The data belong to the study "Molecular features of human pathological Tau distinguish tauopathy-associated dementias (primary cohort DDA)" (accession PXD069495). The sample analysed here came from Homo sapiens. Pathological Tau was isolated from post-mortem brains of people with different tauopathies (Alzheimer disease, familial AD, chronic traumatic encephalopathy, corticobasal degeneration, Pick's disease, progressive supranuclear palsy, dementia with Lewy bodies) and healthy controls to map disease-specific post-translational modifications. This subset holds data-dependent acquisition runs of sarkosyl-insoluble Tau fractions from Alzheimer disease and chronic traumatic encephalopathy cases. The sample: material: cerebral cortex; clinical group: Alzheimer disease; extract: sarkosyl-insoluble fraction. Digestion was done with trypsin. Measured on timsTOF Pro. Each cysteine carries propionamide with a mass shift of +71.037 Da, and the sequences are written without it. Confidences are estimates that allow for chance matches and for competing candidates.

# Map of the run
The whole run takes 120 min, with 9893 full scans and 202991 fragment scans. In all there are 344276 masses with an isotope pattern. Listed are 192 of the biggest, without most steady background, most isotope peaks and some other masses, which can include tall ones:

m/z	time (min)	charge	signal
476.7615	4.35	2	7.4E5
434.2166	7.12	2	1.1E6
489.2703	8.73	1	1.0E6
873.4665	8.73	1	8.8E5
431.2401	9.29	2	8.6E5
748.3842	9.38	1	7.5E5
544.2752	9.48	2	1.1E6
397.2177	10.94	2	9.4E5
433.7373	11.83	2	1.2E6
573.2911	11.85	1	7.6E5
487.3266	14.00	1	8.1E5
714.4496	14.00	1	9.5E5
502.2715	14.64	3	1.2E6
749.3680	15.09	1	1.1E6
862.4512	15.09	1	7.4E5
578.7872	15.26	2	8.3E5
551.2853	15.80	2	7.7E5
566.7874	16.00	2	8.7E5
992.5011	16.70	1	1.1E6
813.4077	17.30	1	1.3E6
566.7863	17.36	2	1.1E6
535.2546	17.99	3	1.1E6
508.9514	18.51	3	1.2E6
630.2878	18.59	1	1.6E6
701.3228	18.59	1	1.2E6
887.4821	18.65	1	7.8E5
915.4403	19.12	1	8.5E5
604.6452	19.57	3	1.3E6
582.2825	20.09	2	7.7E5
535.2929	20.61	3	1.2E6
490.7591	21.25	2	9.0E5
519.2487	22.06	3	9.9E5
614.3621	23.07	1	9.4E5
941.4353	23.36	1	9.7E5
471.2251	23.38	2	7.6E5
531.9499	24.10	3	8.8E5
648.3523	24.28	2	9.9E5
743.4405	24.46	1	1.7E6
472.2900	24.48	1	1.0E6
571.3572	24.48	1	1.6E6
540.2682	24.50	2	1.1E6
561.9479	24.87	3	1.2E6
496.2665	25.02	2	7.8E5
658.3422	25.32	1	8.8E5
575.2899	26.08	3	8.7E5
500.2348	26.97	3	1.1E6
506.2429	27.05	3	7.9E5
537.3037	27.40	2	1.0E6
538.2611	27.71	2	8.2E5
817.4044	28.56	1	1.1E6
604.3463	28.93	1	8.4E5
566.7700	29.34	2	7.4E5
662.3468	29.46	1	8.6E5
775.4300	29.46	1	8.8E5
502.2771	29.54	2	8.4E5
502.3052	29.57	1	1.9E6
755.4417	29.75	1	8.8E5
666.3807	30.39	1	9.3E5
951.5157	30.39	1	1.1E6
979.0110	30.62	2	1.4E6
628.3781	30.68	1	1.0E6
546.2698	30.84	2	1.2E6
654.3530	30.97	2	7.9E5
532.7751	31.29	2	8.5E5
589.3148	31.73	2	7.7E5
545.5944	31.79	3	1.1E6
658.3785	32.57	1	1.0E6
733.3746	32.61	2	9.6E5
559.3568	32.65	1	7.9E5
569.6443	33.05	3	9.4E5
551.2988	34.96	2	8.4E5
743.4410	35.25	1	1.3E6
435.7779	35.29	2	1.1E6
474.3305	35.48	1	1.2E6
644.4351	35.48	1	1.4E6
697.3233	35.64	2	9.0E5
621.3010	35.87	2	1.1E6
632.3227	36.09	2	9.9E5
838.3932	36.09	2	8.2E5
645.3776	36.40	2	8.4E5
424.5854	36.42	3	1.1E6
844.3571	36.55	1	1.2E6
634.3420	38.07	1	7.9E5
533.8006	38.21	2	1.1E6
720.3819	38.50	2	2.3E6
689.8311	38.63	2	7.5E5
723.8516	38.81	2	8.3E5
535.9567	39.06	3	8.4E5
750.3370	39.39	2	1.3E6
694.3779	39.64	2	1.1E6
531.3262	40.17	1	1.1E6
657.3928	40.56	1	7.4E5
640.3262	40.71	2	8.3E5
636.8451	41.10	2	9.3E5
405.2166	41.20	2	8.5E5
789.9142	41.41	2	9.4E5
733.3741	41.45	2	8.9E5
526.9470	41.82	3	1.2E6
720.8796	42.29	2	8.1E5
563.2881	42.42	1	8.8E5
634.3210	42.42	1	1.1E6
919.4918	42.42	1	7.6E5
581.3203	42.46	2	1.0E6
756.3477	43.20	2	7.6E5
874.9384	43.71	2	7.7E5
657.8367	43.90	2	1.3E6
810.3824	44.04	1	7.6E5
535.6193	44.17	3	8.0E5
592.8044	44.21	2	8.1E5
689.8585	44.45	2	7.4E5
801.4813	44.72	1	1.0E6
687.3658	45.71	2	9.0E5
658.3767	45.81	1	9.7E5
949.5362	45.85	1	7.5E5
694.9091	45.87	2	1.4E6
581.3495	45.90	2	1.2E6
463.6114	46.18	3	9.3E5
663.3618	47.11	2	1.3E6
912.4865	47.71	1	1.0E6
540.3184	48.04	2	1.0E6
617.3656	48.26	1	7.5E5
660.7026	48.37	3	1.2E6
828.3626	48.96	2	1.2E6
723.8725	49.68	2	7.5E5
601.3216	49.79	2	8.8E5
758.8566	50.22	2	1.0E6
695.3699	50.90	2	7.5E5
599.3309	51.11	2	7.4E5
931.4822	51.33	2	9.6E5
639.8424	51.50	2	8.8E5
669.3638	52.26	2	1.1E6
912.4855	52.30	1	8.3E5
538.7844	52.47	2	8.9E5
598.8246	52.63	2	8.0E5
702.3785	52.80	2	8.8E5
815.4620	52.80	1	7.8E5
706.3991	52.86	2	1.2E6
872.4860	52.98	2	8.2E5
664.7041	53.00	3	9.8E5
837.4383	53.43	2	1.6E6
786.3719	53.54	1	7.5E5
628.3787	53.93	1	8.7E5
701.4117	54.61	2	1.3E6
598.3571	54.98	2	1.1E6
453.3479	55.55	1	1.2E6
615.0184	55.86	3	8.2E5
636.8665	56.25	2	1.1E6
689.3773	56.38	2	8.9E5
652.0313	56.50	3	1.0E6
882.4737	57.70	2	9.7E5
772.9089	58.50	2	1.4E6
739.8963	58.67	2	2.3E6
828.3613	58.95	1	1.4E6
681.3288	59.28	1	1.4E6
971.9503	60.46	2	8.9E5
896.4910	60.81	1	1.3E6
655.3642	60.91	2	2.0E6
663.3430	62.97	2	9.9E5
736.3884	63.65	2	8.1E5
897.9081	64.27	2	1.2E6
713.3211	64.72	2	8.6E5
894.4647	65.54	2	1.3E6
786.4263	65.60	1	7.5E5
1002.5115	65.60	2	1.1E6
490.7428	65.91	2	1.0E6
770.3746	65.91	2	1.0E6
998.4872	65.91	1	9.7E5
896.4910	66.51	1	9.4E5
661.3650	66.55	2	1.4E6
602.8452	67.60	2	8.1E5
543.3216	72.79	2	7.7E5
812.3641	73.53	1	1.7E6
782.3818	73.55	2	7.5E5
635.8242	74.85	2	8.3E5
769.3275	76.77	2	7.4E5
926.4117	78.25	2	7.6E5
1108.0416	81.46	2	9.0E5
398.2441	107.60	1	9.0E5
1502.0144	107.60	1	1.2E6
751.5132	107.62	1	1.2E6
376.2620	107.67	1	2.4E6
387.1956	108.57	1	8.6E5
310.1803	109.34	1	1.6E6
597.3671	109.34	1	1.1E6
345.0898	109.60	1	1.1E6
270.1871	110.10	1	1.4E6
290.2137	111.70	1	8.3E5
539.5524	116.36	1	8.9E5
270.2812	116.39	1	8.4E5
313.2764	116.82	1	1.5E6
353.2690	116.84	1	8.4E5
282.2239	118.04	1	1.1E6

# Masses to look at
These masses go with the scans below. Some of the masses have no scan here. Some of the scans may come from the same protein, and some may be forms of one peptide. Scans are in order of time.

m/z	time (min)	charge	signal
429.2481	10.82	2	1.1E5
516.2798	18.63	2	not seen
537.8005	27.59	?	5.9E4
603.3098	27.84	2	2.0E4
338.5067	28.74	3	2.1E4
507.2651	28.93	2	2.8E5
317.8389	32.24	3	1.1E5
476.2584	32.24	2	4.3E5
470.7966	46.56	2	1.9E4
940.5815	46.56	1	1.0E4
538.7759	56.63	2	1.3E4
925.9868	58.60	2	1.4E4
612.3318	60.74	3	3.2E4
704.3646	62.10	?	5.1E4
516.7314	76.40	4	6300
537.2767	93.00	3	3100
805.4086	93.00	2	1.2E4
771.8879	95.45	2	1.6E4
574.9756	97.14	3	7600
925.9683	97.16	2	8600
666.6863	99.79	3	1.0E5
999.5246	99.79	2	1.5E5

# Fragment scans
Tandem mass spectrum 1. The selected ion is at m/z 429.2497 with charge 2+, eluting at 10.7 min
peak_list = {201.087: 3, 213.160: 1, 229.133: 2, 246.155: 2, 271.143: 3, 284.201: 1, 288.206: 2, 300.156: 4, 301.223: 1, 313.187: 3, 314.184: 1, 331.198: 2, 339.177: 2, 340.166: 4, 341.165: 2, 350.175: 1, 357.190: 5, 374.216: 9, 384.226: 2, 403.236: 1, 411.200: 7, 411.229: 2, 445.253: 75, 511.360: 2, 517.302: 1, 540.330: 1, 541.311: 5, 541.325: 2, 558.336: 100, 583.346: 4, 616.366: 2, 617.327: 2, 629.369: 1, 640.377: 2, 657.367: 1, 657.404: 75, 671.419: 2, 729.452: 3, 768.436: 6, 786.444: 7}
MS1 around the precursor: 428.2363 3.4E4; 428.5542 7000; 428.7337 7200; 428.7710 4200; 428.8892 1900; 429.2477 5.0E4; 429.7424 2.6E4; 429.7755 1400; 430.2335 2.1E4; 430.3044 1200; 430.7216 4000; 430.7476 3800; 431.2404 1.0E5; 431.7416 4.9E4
Sequence: AEVIAQAR (99%)
Marked peaks: 201.087 -> b2; 213.160 -> int(VI); 229.133 -> y2-NH3; 246.155 -> y2; 300.156 -> b3; 313.187 -> int(IAQ); 357.190 -> y3-NH3; 374.216 -> y3; 384.226 -> int(IAQA); 445.253 -> y4; 541.311 -> y5-NH3; 558.336 -> y5; 640.377 -> y6-NH3; 657.404 -> y6; 768.436 -> y7-H2O; 786.444 -> y7

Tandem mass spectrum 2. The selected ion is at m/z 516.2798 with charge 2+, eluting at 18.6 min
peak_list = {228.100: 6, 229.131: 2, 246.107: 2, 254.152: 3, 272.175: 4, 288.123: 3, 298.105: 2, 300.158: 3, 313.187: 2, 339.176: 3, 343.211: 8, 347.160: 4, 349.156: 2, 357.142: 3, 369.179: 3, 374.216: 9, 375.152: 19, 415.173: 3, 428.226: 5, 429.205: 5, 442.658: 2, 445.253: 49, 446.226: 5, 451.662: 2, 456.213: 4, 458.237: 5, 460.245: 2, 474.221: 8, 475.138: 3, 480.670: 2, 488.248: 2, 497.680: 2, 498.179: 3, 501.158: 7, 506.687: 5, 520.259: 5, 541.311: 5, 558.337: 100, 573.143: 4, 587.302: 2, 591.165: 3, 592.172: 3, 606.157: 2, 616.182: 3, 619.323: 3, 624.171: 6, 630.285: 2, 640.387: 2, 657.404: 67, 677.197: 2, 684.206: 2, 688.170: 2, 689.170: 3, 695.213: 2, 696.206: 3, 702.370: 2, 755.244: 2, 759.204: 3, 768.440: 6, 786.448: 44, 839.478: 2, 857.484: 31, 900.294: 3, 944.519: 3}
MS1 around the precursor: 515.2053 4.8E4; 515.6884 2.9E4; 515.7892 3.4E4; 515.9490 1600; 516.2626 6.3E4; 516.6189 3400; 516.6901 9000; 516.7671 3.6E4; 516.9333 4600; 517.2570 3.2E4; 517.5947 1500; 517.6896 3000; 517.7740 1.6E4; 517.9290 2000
Compared with scan 1, this peptide measures about 174.06 Da heavier. Recurring here: that scan's y3, y4, y5, y6 and y7. Shifted by that mass: that scan's b2 to 375.152 (b4 here), b3 to 474.221 (b5 here).
Sequence: SSAEVIAQAR (99%)
Marked peaks: 228.100 -> b3-H2O; 229.131 -> y2-NH3; 246.107 -> b3; 300.158 -> int(AEV); 313.187 -> int(IAQ); 357.142 -> b4-H2O; 374.216 -> y3; 375.152 -> b4; 428.226 -> y4-NH3; 445.253 -> y4; 446.226 -> a5; 456.213 -> b5-H2O; 474.221 -> b5; 541.311 -> y5-NH3; 558.337 -> y5; 587.302 -> b6; 657.404 -> y6; 768.440 -> y7-H2O; 786.448 -> y7; 839.478 -> y8-H2O; 857.484 -> y8; 944.519 -> y9

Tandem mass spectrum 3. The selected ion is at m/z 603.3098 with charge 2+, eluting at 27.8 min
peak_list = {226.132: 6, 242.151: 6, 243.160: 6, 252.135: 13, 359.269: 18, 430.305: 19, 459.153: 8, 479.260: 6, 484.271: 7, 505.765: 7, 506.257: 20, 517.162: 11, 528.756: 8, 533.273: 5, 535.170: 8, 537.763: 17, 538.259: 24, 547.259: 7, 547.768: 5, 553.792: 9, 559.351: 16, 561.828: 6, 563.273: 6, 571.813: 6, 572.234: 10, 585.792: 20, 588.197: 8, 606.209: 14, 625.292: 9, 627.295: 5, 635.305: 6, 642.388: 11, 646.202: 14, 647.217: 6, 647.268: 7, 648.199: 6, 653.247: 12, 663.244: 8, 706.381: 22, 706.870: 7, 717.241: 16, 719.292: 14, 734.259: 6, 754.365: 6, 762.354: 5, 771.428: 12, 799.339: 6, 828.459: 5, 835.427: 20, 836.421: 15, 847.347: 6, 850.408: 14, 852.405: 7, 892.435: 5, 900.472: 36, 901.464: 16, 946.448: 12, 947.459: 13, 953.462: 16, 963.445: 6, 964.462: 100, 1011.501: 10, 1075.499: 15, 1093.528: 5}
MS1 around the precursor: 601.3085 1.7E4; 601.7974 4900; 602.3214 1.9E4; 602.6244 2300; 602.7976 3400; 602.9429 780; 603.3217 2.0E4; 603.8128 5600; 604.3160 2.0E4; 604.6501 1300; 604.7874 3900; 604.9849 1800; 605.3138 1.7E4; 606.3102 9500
Sequence: IQEEM[+15.9949]EALVK (99%)
Marked peaks: 242.151 -> b2; 359.269 -> y3; 430.305 -> y4; 535.170 -> int(EEM[+15.9949]E); 537.763 -> y9-H2O(2+); 538.259 -> y9-NH3(2+); 559.351 -> y5; 642.388 -> y6-CH4SO; 647.268 -> b5; 706.381 -> y6; 771.428 -> y7-CH4SO; 835.427 -> y7; 847.347 -> b7; 900.472 -> y8-CH4SO; 946.448 -> y8-H2O; 947.459 -> y8-NH3; 964.462 -> y8; 1075.499 -> y9-NH3

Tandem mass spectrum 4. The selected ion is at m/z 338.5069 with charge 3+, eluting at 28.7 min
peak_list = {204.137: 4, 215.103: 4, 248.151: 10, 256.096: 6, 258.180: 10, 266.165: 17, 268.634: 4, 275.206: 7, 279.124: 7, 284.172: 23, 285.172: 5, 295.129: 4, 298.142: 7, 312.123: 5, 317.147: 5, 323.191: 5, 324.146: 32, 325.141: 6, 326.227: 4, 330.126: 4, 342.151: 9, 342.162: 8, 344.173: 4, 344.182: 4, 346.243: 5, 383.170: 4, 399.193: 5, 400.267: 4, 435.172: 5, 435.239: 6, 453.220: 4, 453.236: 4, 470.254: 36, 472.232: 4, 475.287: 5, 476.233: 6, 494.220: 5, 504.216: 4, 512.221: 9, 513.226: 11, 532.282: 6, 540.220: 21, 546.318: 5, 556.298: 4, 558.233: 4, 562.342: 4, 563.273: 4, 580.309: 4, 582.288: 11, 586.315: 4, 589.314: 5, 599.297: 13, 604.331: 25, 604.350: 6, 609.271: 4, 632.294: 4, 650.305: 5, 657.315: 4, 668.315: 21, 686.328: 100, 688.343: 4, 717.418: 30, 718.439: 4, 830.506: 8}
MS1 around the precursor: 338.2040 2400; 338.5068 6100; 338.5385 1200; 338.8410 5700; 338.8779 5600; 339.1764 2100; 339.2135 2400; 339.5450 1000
Sequence: VDISEWHK (99%)
Marked peaks: 215.103 -> b2; 284.172 -> y2; 470.254 -> y3; 540.220 -> int(SEWH); 599.297 -> y4; 668.315 -> y5-H2O; 686.328 -> y5

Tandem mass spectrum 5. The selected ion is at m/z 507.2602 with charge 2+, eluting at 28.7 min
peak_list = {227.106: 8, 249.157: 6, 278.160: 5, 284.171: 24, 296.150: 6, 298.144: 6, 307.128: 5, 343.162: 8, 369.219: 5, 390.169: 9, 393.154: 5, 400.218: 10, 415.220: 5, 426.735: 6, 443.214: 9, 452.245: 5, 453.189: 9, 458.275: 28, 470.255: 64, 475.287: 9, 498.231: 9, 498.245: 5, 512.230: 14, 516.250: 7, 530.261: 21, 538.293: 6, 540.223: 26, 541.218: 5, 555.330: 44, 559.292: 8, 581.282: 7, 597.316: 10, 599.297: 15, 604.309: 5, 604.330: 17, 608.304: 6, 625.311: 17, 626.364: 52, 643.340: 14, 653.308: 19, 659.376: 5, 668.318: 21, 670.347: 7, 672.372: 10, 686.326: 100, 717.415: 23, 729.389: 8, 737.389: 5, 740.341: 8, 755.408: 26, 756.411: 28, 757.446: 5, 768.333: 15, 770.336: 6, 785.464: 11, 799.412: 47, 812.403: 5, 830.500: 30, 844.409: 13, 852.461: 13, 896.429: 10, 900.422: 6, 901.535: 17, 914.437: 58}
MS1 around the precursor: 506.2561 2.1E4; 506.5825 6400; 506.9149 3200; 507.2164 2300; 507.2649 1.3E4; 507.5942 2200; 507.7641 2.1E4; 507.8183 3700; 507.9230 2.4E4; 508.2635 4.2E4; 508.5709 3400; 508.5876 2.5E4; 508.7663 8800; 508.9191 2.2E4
The same neutral mass as scan 4, in a different charge state and at about the same time. Shared peaks include that scan's y2, y3, y4 and y5.
Sequence: VDISEWHK (99%)
Marked peaks: 284.171 -> y2; 415.220 -> b4; 452.245 -> y3-H2O; 453.189 -> int(EWH); 470.255 -> y3; 498.245 -> p-H2O(2+); 516.250 -> int(ISEW); 540.223 -> int(SEWH); 581.282 -> y4-H2O; 599.297 -> y4; 668.318 -> y5-H2O; 686.326 -> y5; 799.412 -> y6; 896.429 -> y7-H2O; 914.437 -> y7

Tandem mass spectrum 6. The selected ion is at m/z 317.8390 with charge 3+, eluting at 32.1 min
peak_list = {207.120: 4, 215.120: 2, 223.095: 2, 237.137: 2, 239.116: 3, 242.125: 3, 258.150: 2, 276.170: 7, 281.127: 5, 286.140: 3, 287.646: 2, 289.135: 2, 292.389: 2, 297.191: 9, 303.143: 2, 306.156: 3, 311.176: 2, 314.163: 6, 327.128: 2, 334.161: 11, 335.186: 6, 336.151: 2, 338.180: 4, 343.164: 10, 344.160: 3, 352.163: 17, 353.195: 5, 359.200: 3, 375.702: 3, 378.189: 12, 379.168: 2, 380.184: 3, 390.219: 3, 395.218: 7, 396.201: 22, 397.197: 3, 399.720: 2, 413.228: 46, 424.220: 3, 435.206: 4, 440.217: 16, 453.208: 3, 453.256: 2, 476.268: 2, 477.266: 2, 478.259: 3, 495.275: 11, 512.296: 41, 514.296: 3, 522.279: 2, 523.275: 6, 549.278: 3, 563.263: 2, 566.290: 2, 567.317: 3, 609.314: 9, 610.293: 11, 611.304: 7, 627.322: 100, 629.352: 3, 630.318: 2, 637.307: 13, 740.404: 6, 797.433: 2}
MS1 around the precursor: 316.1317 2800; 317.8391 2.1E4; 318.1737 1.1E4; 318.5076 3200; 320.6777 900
Sequence: PGGIDVHTR (99%)
Marked peaks: 207.120 -> y3(2+); 237.137 -> int(VH); 239.116 -> int(HT); 276.170 -> y2; 286.140 -> int(GID); 314.163 -> y5(2+); 343.164 -> int(GGID); 352.163 -> int(DVH); 390.219 -> y7-H2O(2+); 395.218 -> y3-H2O; 396.201 -> y3-NH3; 413.228 -> y3; 440.217 -> b5; 495.275 -> y4-NH3; 512.296 -> y4; 609.314 -> y5-H2O; 610.293 -> y5-NH3; 627.322 -> y5; 740.404 -> y6; 797.433 -> y7

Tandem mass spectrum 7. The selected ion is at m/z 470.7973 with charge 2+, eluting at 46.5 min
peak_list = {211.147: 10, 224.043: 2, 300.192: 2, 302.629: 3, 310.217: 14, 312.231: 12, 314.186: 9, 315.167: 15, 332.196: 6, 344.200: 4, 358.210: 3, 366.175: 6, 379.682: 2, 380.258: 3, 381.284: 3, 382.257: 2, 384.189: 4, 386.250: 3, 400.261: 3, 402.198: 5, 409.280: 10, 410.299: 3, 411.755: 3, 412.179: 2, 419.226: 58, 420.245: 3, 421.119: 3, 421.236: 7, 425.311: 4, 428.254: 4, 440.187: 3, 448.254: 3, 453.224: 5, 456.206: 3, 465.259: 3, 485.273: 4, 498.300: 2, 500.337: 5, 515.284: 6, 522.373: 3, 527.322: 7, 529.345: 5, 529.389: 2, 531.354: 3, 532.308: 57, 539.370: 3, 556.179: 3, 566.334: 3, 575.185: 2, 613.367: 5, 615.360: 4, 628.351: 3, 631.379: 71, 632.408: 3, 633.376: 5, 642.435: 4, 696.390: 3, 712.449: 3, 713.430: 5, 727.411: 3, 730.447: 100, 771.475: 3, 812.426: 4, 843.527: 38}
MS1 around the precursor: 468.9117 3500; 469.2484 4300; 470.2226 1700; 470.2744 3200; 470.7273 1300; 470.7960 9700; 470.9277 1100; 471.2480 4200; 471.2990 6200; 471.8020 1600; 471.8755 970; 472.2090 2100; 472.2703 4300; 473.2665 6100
Sequence: PLVVISQGK (99%)
Marked peaks: 211.147 -> b2; 300.192 -> int(VIS); 310.217 -> b3; 312.231 -> int(LVV); 315.167 -> y3-NH3; 332.196 -> y3; 381.284 -> a4; 402.198 -> y4-NH3; 409.280 -> b4; 419.226 -> y4; 425.311 -> int(LVVI); 428.254 -> int(VISQ); 515.284 -> y5-NH3; 522.373 -> b5; 532.308 -> y5; 613.367 -> y6-H2O; 631.379 -> y6; 712.449 -> y7-H2O; 713.430 -> y7-NH3; 730.447 -> y7; 843.527 -> y8

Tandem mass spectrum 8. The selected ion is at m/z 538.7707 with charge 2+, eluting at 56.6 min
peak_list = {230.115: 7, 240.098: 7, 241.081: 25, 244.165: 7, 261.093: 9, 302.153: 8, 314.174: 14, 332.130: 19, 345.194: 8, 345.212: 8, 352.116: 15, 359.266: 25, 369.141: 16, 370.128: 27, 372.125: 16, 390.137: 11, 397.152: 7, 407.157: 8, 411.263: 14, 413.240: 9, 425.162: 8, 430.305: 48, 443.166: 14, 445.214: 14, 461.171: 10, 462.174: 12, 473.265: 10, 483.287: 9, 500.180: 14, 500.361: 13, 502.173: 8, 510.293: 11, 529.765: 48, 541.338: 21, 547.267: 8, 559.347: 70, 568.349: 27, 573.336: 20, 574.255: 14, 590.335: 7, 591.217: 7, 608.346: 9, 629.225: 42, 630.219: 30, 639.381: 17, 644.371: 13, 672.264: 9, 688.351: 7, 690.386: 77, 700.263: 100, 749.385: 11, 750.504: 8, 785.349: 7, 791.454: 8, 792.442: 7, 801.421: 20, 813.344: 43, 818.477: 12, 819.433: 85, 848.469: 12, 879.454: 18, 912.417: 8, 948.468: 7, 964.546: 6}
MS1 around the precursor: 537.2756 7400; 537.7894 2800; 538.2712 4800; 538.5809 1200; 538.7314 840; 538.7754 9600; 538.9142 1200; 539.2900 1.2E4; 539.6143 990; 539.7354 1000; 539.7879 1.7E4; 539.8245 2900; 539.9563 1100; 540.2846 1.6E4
Compared with scan 3, this peptide measures about 129.08 Da lighter. Recurring here: that scan's y3, y4 and y5.
Sequence: QEEMEALVK (99%)
Marked peaks: 230.115 -> a2; 240.098 -> b2-H2O; 241.081 -> b2-NH3; 261.093 -> int(EM); 314.174 -> int(EAL); 332.130 -> int(MEA); 359.266 -> y3; 369.141 -> b3-H2O; 370.128 -> b3-NH3; 372.125 -> int(EEM-H2O); 390.137 -> int(EEM); 413.240 -> int(EALV); 430.305 -> y4; 445.214 -> int(MEAL); 461.171 -> int(EMEA); 500.180 -> b4-H2O; 529.765 -> p-H2O(2+); 541.338 -> y5-H2O; 559.347 -> y5; 629.225 -> b5-H2O; 630.219 -> b5-NH3; 690.386 -> y6; 700.263 -> b6-H2O; 801.421 -> y7-H2O; 813.344 -> b7-H2O; 819.433 -> y7; 912.417 -> b8-H2O; 948.468 -> y8

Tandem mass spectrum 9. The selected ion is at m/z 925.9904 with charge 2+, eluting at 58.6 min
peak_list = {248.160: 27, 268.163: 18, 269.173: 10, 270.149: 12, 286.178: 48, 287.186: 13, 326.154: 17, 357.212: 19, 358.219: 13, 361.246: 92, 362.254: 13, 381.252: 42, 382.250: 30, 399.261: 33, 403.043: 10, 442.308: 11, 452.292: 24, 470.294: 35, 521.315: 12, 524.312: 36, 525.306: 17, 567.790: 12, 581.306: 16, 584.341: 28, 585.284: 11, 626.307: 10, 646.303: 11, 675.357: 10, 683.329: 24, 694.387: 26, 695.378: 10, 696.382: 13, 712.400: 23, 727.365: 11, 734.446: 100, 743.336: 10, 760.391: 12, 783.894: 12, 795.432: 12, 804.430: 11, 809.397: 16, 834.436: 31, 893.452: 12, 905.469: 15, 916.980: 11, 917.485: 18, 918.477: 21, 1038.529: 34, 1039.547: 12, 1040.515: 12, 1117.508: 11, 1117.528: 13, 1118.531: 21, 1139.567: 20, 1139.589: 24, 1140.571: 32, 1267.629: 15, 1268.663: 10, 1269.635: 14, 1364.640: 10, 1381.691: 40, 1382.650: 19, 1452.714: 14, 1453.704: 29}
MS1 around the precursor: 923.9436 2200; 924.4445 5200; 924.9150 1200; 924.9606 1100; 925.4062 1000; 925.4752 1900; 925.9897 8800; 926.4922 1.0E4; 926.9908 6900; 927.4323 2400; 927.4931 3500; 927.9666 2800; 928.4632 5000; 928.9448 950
Sequence: not identified

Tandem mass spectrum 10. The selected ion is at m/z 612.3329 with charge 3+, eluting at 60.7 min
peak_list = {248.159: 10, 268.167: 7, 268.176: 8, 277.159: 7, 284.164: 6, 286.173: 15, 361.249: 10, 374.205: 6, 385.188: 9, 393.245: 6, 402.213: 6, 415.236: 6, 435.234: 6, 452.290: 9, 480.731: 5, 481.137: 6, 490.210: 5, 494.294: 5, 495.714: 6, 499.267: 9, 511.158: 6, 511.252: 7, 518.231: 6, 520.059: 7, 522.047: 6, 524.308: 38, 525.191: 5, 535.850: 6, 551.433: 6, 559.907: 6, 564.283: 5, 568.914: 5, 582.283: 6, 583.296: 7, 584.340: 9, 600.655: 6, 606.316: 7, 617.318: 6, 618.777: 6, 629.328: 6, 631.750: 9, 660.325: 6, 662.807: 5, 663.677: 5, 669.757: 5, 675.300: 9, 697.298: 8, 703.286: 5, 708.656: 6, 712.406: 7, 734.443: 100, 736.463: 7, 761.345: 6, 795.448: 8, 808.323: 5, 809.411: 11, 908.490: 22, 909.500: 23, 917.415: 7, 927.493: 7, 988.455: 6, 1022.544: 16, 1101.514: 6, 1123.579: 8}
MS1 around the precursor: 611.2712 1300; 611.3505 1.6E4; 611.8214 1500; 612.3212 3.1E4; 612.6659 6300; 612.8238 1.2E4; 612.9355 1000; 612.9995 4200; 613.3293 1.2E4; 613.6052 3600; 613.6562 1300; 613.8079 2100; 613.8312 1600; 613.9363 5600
Sequence: AITIANQTNCPLYITK (99%)
Marked peaks: 248.159 -> y2; 268.167 -> b3-H2O; 286.173 -> b3; 361.249 -> y3; 374.205 -> int(PLY); 385.188 -> int(CPL); 452.290 -> b5-H2O; 524.308 -> y4; 584.340 -> b6; 606.316 -> p-H2O(3+); 617.318 -> y10-H2O(2+); 712.406 -> b7; 734.443 -> y6; 795.448 -> b8-H2O; 908.490 -> y7; 909.500 -> y7+i; 927.493 -> b9; 1022.544 -> y8; 1101.514 -> b10; 1123.579 -> y9

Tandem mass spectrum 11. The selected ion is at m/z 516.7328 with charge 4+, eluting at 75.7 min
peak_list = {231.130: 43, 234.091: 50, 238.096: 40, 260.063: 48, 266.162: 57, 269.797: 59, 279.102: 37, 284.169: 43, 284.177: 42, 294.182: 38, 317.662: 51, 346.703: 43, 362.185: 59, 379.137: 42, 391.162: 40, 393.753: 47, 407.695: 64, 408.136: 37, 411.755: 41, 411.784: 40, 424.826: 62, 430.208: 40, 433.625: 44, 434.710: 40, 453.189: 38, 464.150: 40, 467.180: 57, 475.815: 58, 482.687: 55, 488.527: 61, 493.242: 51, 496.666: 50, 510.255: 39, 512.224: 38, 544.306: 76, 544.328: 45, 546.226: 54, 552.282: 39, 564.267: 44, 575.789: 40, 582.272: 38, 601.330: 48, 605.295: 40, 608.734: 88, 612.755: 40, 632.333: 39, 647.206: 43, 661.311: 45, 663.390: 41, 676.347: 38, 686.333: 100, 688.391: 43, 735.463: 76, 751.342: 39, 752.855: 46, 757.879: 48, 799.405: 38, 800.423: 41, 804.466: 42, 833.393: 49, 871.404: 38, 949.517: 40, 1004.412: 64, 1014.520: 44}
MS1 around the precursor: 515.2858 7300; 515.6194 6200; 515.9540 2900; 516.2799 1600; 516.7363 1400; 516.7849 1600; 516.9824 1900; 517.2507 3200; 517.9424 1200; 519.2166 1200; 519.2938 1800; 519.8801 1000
Relative to scan 5, this peptide measures about 1050.40 Da heavier. Shared peaks include that scan's y2, y5 and y6.
Sequence: SCCDYSLHVDISEWHK (90%)
Marked peaks: 234.091 -> a2; 266.162 -> y2-H2O; 284.169 -> y2; 408.136 -> a3; 512.224 -> p-H2O(4+); 575.789 -> y9(2+); 582.272 -> y4-NH3; 632.333 -> y10(2+); 686.333 -> y5; 799.405 -> y6

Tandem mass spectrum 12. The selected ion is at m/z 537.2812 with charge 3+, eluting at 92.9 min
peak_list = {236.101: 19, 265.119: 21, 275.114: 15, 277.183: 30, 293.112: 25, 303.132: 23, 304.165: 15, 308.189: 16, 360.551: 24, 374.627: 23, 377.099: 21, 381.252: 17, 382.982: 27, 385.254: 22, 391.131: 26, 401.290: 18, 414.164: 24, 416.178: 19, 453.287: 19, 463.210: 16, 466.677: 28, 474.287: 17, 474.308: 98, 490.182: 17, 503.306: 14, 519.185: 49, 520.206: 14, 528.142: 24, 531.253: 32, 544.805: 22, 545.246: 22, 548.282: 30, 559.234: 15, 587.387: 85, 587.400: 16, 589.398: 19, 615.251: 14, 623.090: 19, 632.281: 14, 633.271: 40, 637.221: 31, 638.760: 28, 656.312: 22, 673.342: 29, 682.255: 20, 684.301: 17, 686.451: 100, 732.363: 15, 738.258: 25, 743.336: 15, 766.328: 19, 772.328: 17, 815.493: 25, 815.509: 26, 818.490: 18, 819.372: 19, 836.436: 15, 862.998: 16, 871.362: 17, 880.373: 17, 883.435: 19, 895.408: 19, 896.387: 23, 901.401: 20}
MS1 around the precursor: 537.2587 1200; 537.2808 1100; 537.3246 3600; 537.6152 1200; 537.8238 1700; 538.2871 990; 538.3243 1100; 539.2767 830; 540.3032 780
Sequence: TDCQIYEVLSVIR (99%)
Marked peaks: 391.131 -> b3; 474.308 -> y4; 519.185 -> b4; 587.387 -> y5; 615.251 -> b5-NH3; 632.281 -> b5; 686.451 -> y6; 815.493 -> y7

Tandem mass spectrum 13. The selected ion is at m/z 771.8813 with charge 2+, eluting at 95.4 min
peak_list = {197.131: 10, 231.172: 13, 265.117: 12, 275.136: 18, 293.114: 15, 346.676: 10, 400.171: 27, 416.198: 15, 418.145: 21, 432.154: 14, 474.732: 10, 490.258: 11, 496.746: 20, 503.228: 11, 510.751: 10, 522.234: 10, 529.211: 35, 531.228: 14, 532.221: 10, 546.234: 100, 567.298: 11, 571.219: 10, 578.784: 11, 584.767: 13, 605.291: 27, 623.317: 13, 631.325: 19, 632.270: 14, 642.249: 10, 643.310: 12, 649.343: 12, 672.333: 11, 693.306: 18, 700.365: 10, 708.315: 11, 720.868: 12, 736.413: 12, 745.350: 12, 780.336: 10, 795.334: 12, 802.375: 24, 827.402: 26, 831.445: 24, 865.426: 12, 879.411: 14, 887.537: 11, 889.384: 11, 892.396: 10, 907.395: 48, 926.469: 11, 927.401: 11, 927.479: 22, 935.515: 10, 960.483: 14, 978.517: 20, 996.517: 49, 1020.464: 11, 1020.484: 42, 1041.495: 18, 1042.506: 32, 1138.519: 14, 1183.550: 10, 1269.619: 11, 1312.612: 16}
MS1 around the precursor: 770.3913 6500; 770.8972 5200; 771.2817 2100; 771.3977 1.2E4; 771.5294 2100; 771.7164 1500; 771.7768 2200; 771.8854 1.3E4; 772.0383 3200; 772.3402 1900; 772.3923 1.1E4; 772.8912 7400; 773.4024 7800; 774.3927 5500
Sequence: FQLTDCQIYEVL (99%)
Marked peaks: 231.172 -> y2; 490.258 -> b4; 605.291 -> b5; 889.384 -> b7-H2O; 907.395 -> b7; 1020.484 -> b8; 1183.550 -> b9; 1312.612 -> b10

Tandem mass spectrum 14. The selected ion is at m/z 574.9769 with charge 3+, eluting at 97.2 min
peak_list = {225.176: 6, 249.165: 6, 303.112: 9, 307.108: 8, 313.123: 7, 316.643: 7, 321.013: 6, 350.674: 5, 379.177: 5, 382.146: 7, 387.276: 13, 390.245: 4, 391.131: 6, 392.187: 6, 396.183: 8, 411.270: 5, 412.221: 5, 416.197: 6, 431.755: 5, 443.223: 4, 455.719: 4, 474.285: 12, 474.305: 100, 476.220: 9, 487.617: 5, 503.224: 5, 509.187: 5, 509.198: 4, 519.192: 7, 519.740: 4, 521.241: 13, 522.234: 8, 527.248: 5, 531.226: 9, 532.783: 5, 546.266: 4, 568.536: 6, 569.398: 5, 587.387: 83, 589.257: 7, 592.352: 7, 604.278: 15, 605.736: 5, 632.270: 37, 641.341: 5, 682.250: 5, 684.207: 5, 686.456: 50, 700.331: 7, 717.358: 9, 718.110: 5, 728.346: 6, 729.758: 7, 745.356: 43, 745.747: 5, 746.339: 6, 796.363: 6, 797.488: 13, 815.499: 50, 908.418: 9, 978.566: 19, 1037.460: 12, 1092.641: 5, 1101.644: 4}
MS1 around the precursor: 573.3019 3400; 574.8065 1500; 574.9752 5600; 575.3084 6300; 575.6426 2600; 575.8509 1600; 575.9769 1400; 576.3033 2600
Against scan 12, this peptide measures about 113.09 Da heavier. Shared peaks include scan 12's y4, y5, y6 and y7. Shifted by that mass: that scan's b4 to 632.270 (b5 here), b5 to 745.356 (b6 here).
Sequence: LTDCQIYEVLSVIR (99%)
Marked peaks: 303.112 -> int(CQ); 387.276 -> y3; 391.131 -> int(TDC); 416.197 -> int(CQI); 474.305 -> y4; 531.226 -> int(DCQI); 587.387 -> y5; 604.278 -> a5; 632.270 -> b5; 686.456 -> y6; 717.358 -> a6; 745.356 -> b6; 797.488 -> y7-H2O; 815.499 -> y7; 908.418 -> b7; 978.566 -> y8; 1037.460 -> b8

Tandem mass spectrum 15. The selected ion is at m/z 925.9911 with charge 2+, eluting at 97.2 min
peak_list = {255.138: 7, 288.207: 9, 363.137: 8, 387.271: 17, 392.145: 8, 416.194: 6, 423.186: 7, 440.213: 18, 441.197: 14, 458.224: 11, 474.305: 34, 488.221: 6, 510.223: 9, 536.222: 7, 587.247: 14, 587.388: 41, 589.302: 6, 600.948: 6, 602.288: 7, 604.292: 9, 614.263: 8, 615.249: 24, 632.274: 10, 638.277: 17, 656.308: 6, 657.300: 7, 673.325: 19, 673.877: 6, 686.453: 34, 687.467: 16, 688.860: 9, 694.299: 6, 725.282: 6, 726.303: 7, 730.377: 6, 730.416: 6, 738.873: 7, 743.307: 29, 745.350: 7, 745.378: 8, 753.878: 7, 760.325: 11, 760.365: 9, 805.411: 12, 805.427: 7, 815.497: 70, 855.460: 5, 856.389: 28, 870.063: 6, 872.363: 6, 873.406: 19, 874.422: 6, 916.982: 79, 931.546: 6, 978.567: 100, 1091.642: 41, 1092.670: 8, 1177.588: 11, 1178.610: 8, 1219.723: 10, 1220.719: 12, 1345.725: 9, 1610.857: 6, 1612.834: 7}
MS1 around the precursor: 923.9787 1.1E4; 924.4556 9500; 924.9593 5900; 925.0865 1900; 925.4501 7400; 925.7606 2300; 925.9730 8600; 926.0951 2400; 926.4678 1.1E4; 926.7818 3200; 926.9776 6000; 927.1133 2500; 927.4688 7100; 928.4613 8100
Against scan 14, the neutral mass is about 128.06 Da heavier. The two peak together, so the shorter may have broken off the longer in the ion source. The peaks in common include that scan's y3, y4, y5, y6, y7 and y8. Shifted by that mass: scan 14's b5 to 760.325 (b6 here), b6 to 873.406 (b7 here).
Sequence: QLTDCQIYEVLSVIR (99%)
Marked peaks: 288.207 -> y2; 387.271 -> y3; 416.194 -> int(CQI); 440.213 -> b4-H2O; 441.197 -> b4-NH3; 458.224 -> b4; 474.305 -> y4; 587.388 -> y5; 614.263 -> b5-H2O; 615.249 -> b5-NH3; 632.274 -> b5; 686.453 -> y6; 688.860 -> y11-NH3(2+); 743.307 -> b6-NH3; 760.325 -> b6; 805.411 -> y13(2+); 815.497 -> y7; 856.389 -> b7-NH3; 873.406 -> b7; 916.982 -> p-H2O(2+); 978.567 -> y8; 1091.642 -> y9; 1219.723 -> y10; 1220.719 -> y10+i

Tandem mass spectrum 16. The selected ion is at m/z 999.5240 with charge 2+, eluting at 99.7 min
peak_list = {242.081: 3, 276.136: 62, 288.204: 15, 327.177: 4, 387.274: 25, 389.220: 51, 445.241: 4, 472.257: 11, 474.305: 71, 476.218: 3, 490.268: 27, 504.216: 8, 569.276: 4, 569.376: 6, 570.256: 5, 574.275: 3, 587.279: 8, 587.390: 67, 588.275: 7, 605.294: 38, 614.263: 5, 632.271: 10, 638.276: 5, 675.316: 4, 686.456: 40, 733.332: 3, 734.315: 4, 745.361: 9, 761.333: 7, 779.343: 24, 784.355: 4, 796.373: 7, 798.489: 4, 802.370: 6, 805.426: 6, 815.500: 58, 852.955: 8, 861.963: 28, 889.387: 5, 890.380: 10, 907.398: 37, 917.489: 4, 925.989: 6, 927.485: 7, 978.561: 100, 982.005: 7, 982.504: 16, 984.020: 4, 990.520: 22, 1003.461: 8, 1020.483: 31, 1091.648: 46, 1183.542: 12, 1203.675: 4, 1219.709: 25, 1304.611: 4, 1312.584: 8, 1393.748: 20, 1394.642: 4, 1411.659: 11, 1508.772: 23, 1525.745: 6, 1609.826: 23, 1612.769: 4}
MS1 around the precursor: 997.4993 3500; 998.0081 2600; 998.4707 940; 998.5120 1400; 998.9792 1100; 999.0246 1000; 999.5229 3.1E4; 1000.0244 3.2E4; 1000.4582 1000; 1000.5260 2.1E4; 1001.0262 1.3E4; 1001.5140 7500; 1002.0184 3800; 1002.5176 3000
Against scan 15, this peptide measures about 147.07 Da heavier. Shared peaks include that scan's y4, y5, y6, y7, y8, y9, y10 and y13(2+). Shifted by that mass: scan 15's b4 to 605.294 (b5 here), b5 to 779.343 (b6 here), b6 to 907.398 (b7 here), b7 to 1020.483 (b8 here).
Sequence: FQLTDCQIYEVLSVIR (99%)
Marked peaks: 276.136 -> b2; 288.204 -> y2; 387.274 -> y3; 389.220 -> b3; 472.257 -> b4-H2O; 474.305 -> y4; 490.268 -> b4; 504.216 -> int(LTDC); 569.376 -> y5-H2O; 587.279 -> b5-H2O; 587.390 -> y5; 588.275 -> b5-NH3; 605.294 -> b5; 686.456 -> y6; 761.333 -> b6-H2O; 779.343 -> b6; 805.426 -> y13(2+); 815.500 -> y7; 852.955 -> y14-H2O(2+); 861.963 -> y14(2+); 889.387 -> b7-H2O; 890.380 -> b7-NH3; 907.398 -> b7; 925.989 -> y15(2+); 978.561 -> y8; 990.520 -> p-H2O(2+); 1003.461 -> b8-NH3; 1020.483 -> b8; 1091.648 -> y9; 1183.542 -> b9; 1219.709 -> y10; 1312.584 -> b10; 1393.748 -> y11; 1394.642 -> b11-NH3; 1411.659 -> b11; 1508.772 -> y12; 1609.826 -> y13

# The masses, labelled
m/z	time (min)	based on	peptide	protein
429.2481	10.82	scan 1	AEVIAQAR	DPYSL2
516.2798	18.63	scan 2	SSAEVIAQAR	DPYSL2
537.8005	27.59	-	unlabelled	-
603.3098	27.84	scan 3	IQEEM[+15.9949]EALVK	DPYSL2
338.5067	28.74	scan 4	VDISEWHK	DPYSL2
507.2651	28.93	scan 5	VDISEWHK	DPYSL2
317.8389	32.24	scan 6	PGGIDVHTR	DPYSL2
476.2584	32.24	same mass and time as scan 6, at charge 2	PGGIDVHTR	DPYSL2
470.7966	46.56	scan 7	PLVVISQGK	DPYSL2 (or a close relative)
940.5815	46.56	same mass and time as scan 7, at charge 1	PLVVISQGK	DPYSL2 (or a close relative)
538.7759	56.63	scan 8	QEEMEALVK	DPYSL2
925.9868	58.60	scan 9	unlabelled	-
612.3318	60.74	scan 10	AITIANQTNCPLYITK	DPYSL2
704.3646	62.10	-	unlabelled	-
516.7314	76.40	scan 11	SCCDYSLHVDISEWHK	DPYSL2
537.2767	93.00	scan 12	TDCQIYEVLSVIR	DPYSL2
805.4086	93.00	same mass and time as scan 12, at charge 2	TDCQIYEVLSVIR	DPYSL2
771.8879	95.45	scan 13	FQLTDCQIYEVL	DPYSL2
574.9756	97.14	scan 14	LTDCQIYEVLSVIR	DPYSL2
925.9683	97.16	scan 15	QLTDCQIYEVLSVIR	DPYSL2
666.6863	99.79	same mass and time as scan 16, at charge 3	FQLTDCQIYEVLSVIR	DPYSL2
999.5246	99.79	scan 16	FQLTDCQIYEVLSVIR	DPYSL2

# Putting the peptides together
- Scans 1, 2, 3, 4, 5, 6, 7, 8, 10, 11, 12, 13, 14, 15 and 16: 14 peptides of Dihydropyrimidinase-related protein 2 (DPYSL2, Q16555). These scans cover residues 67-75, 131-146, 148-157, 174-189, 239-254, 259-268 and 443-451 of its 572 residues. 1 of the peptides could also come from a close relative.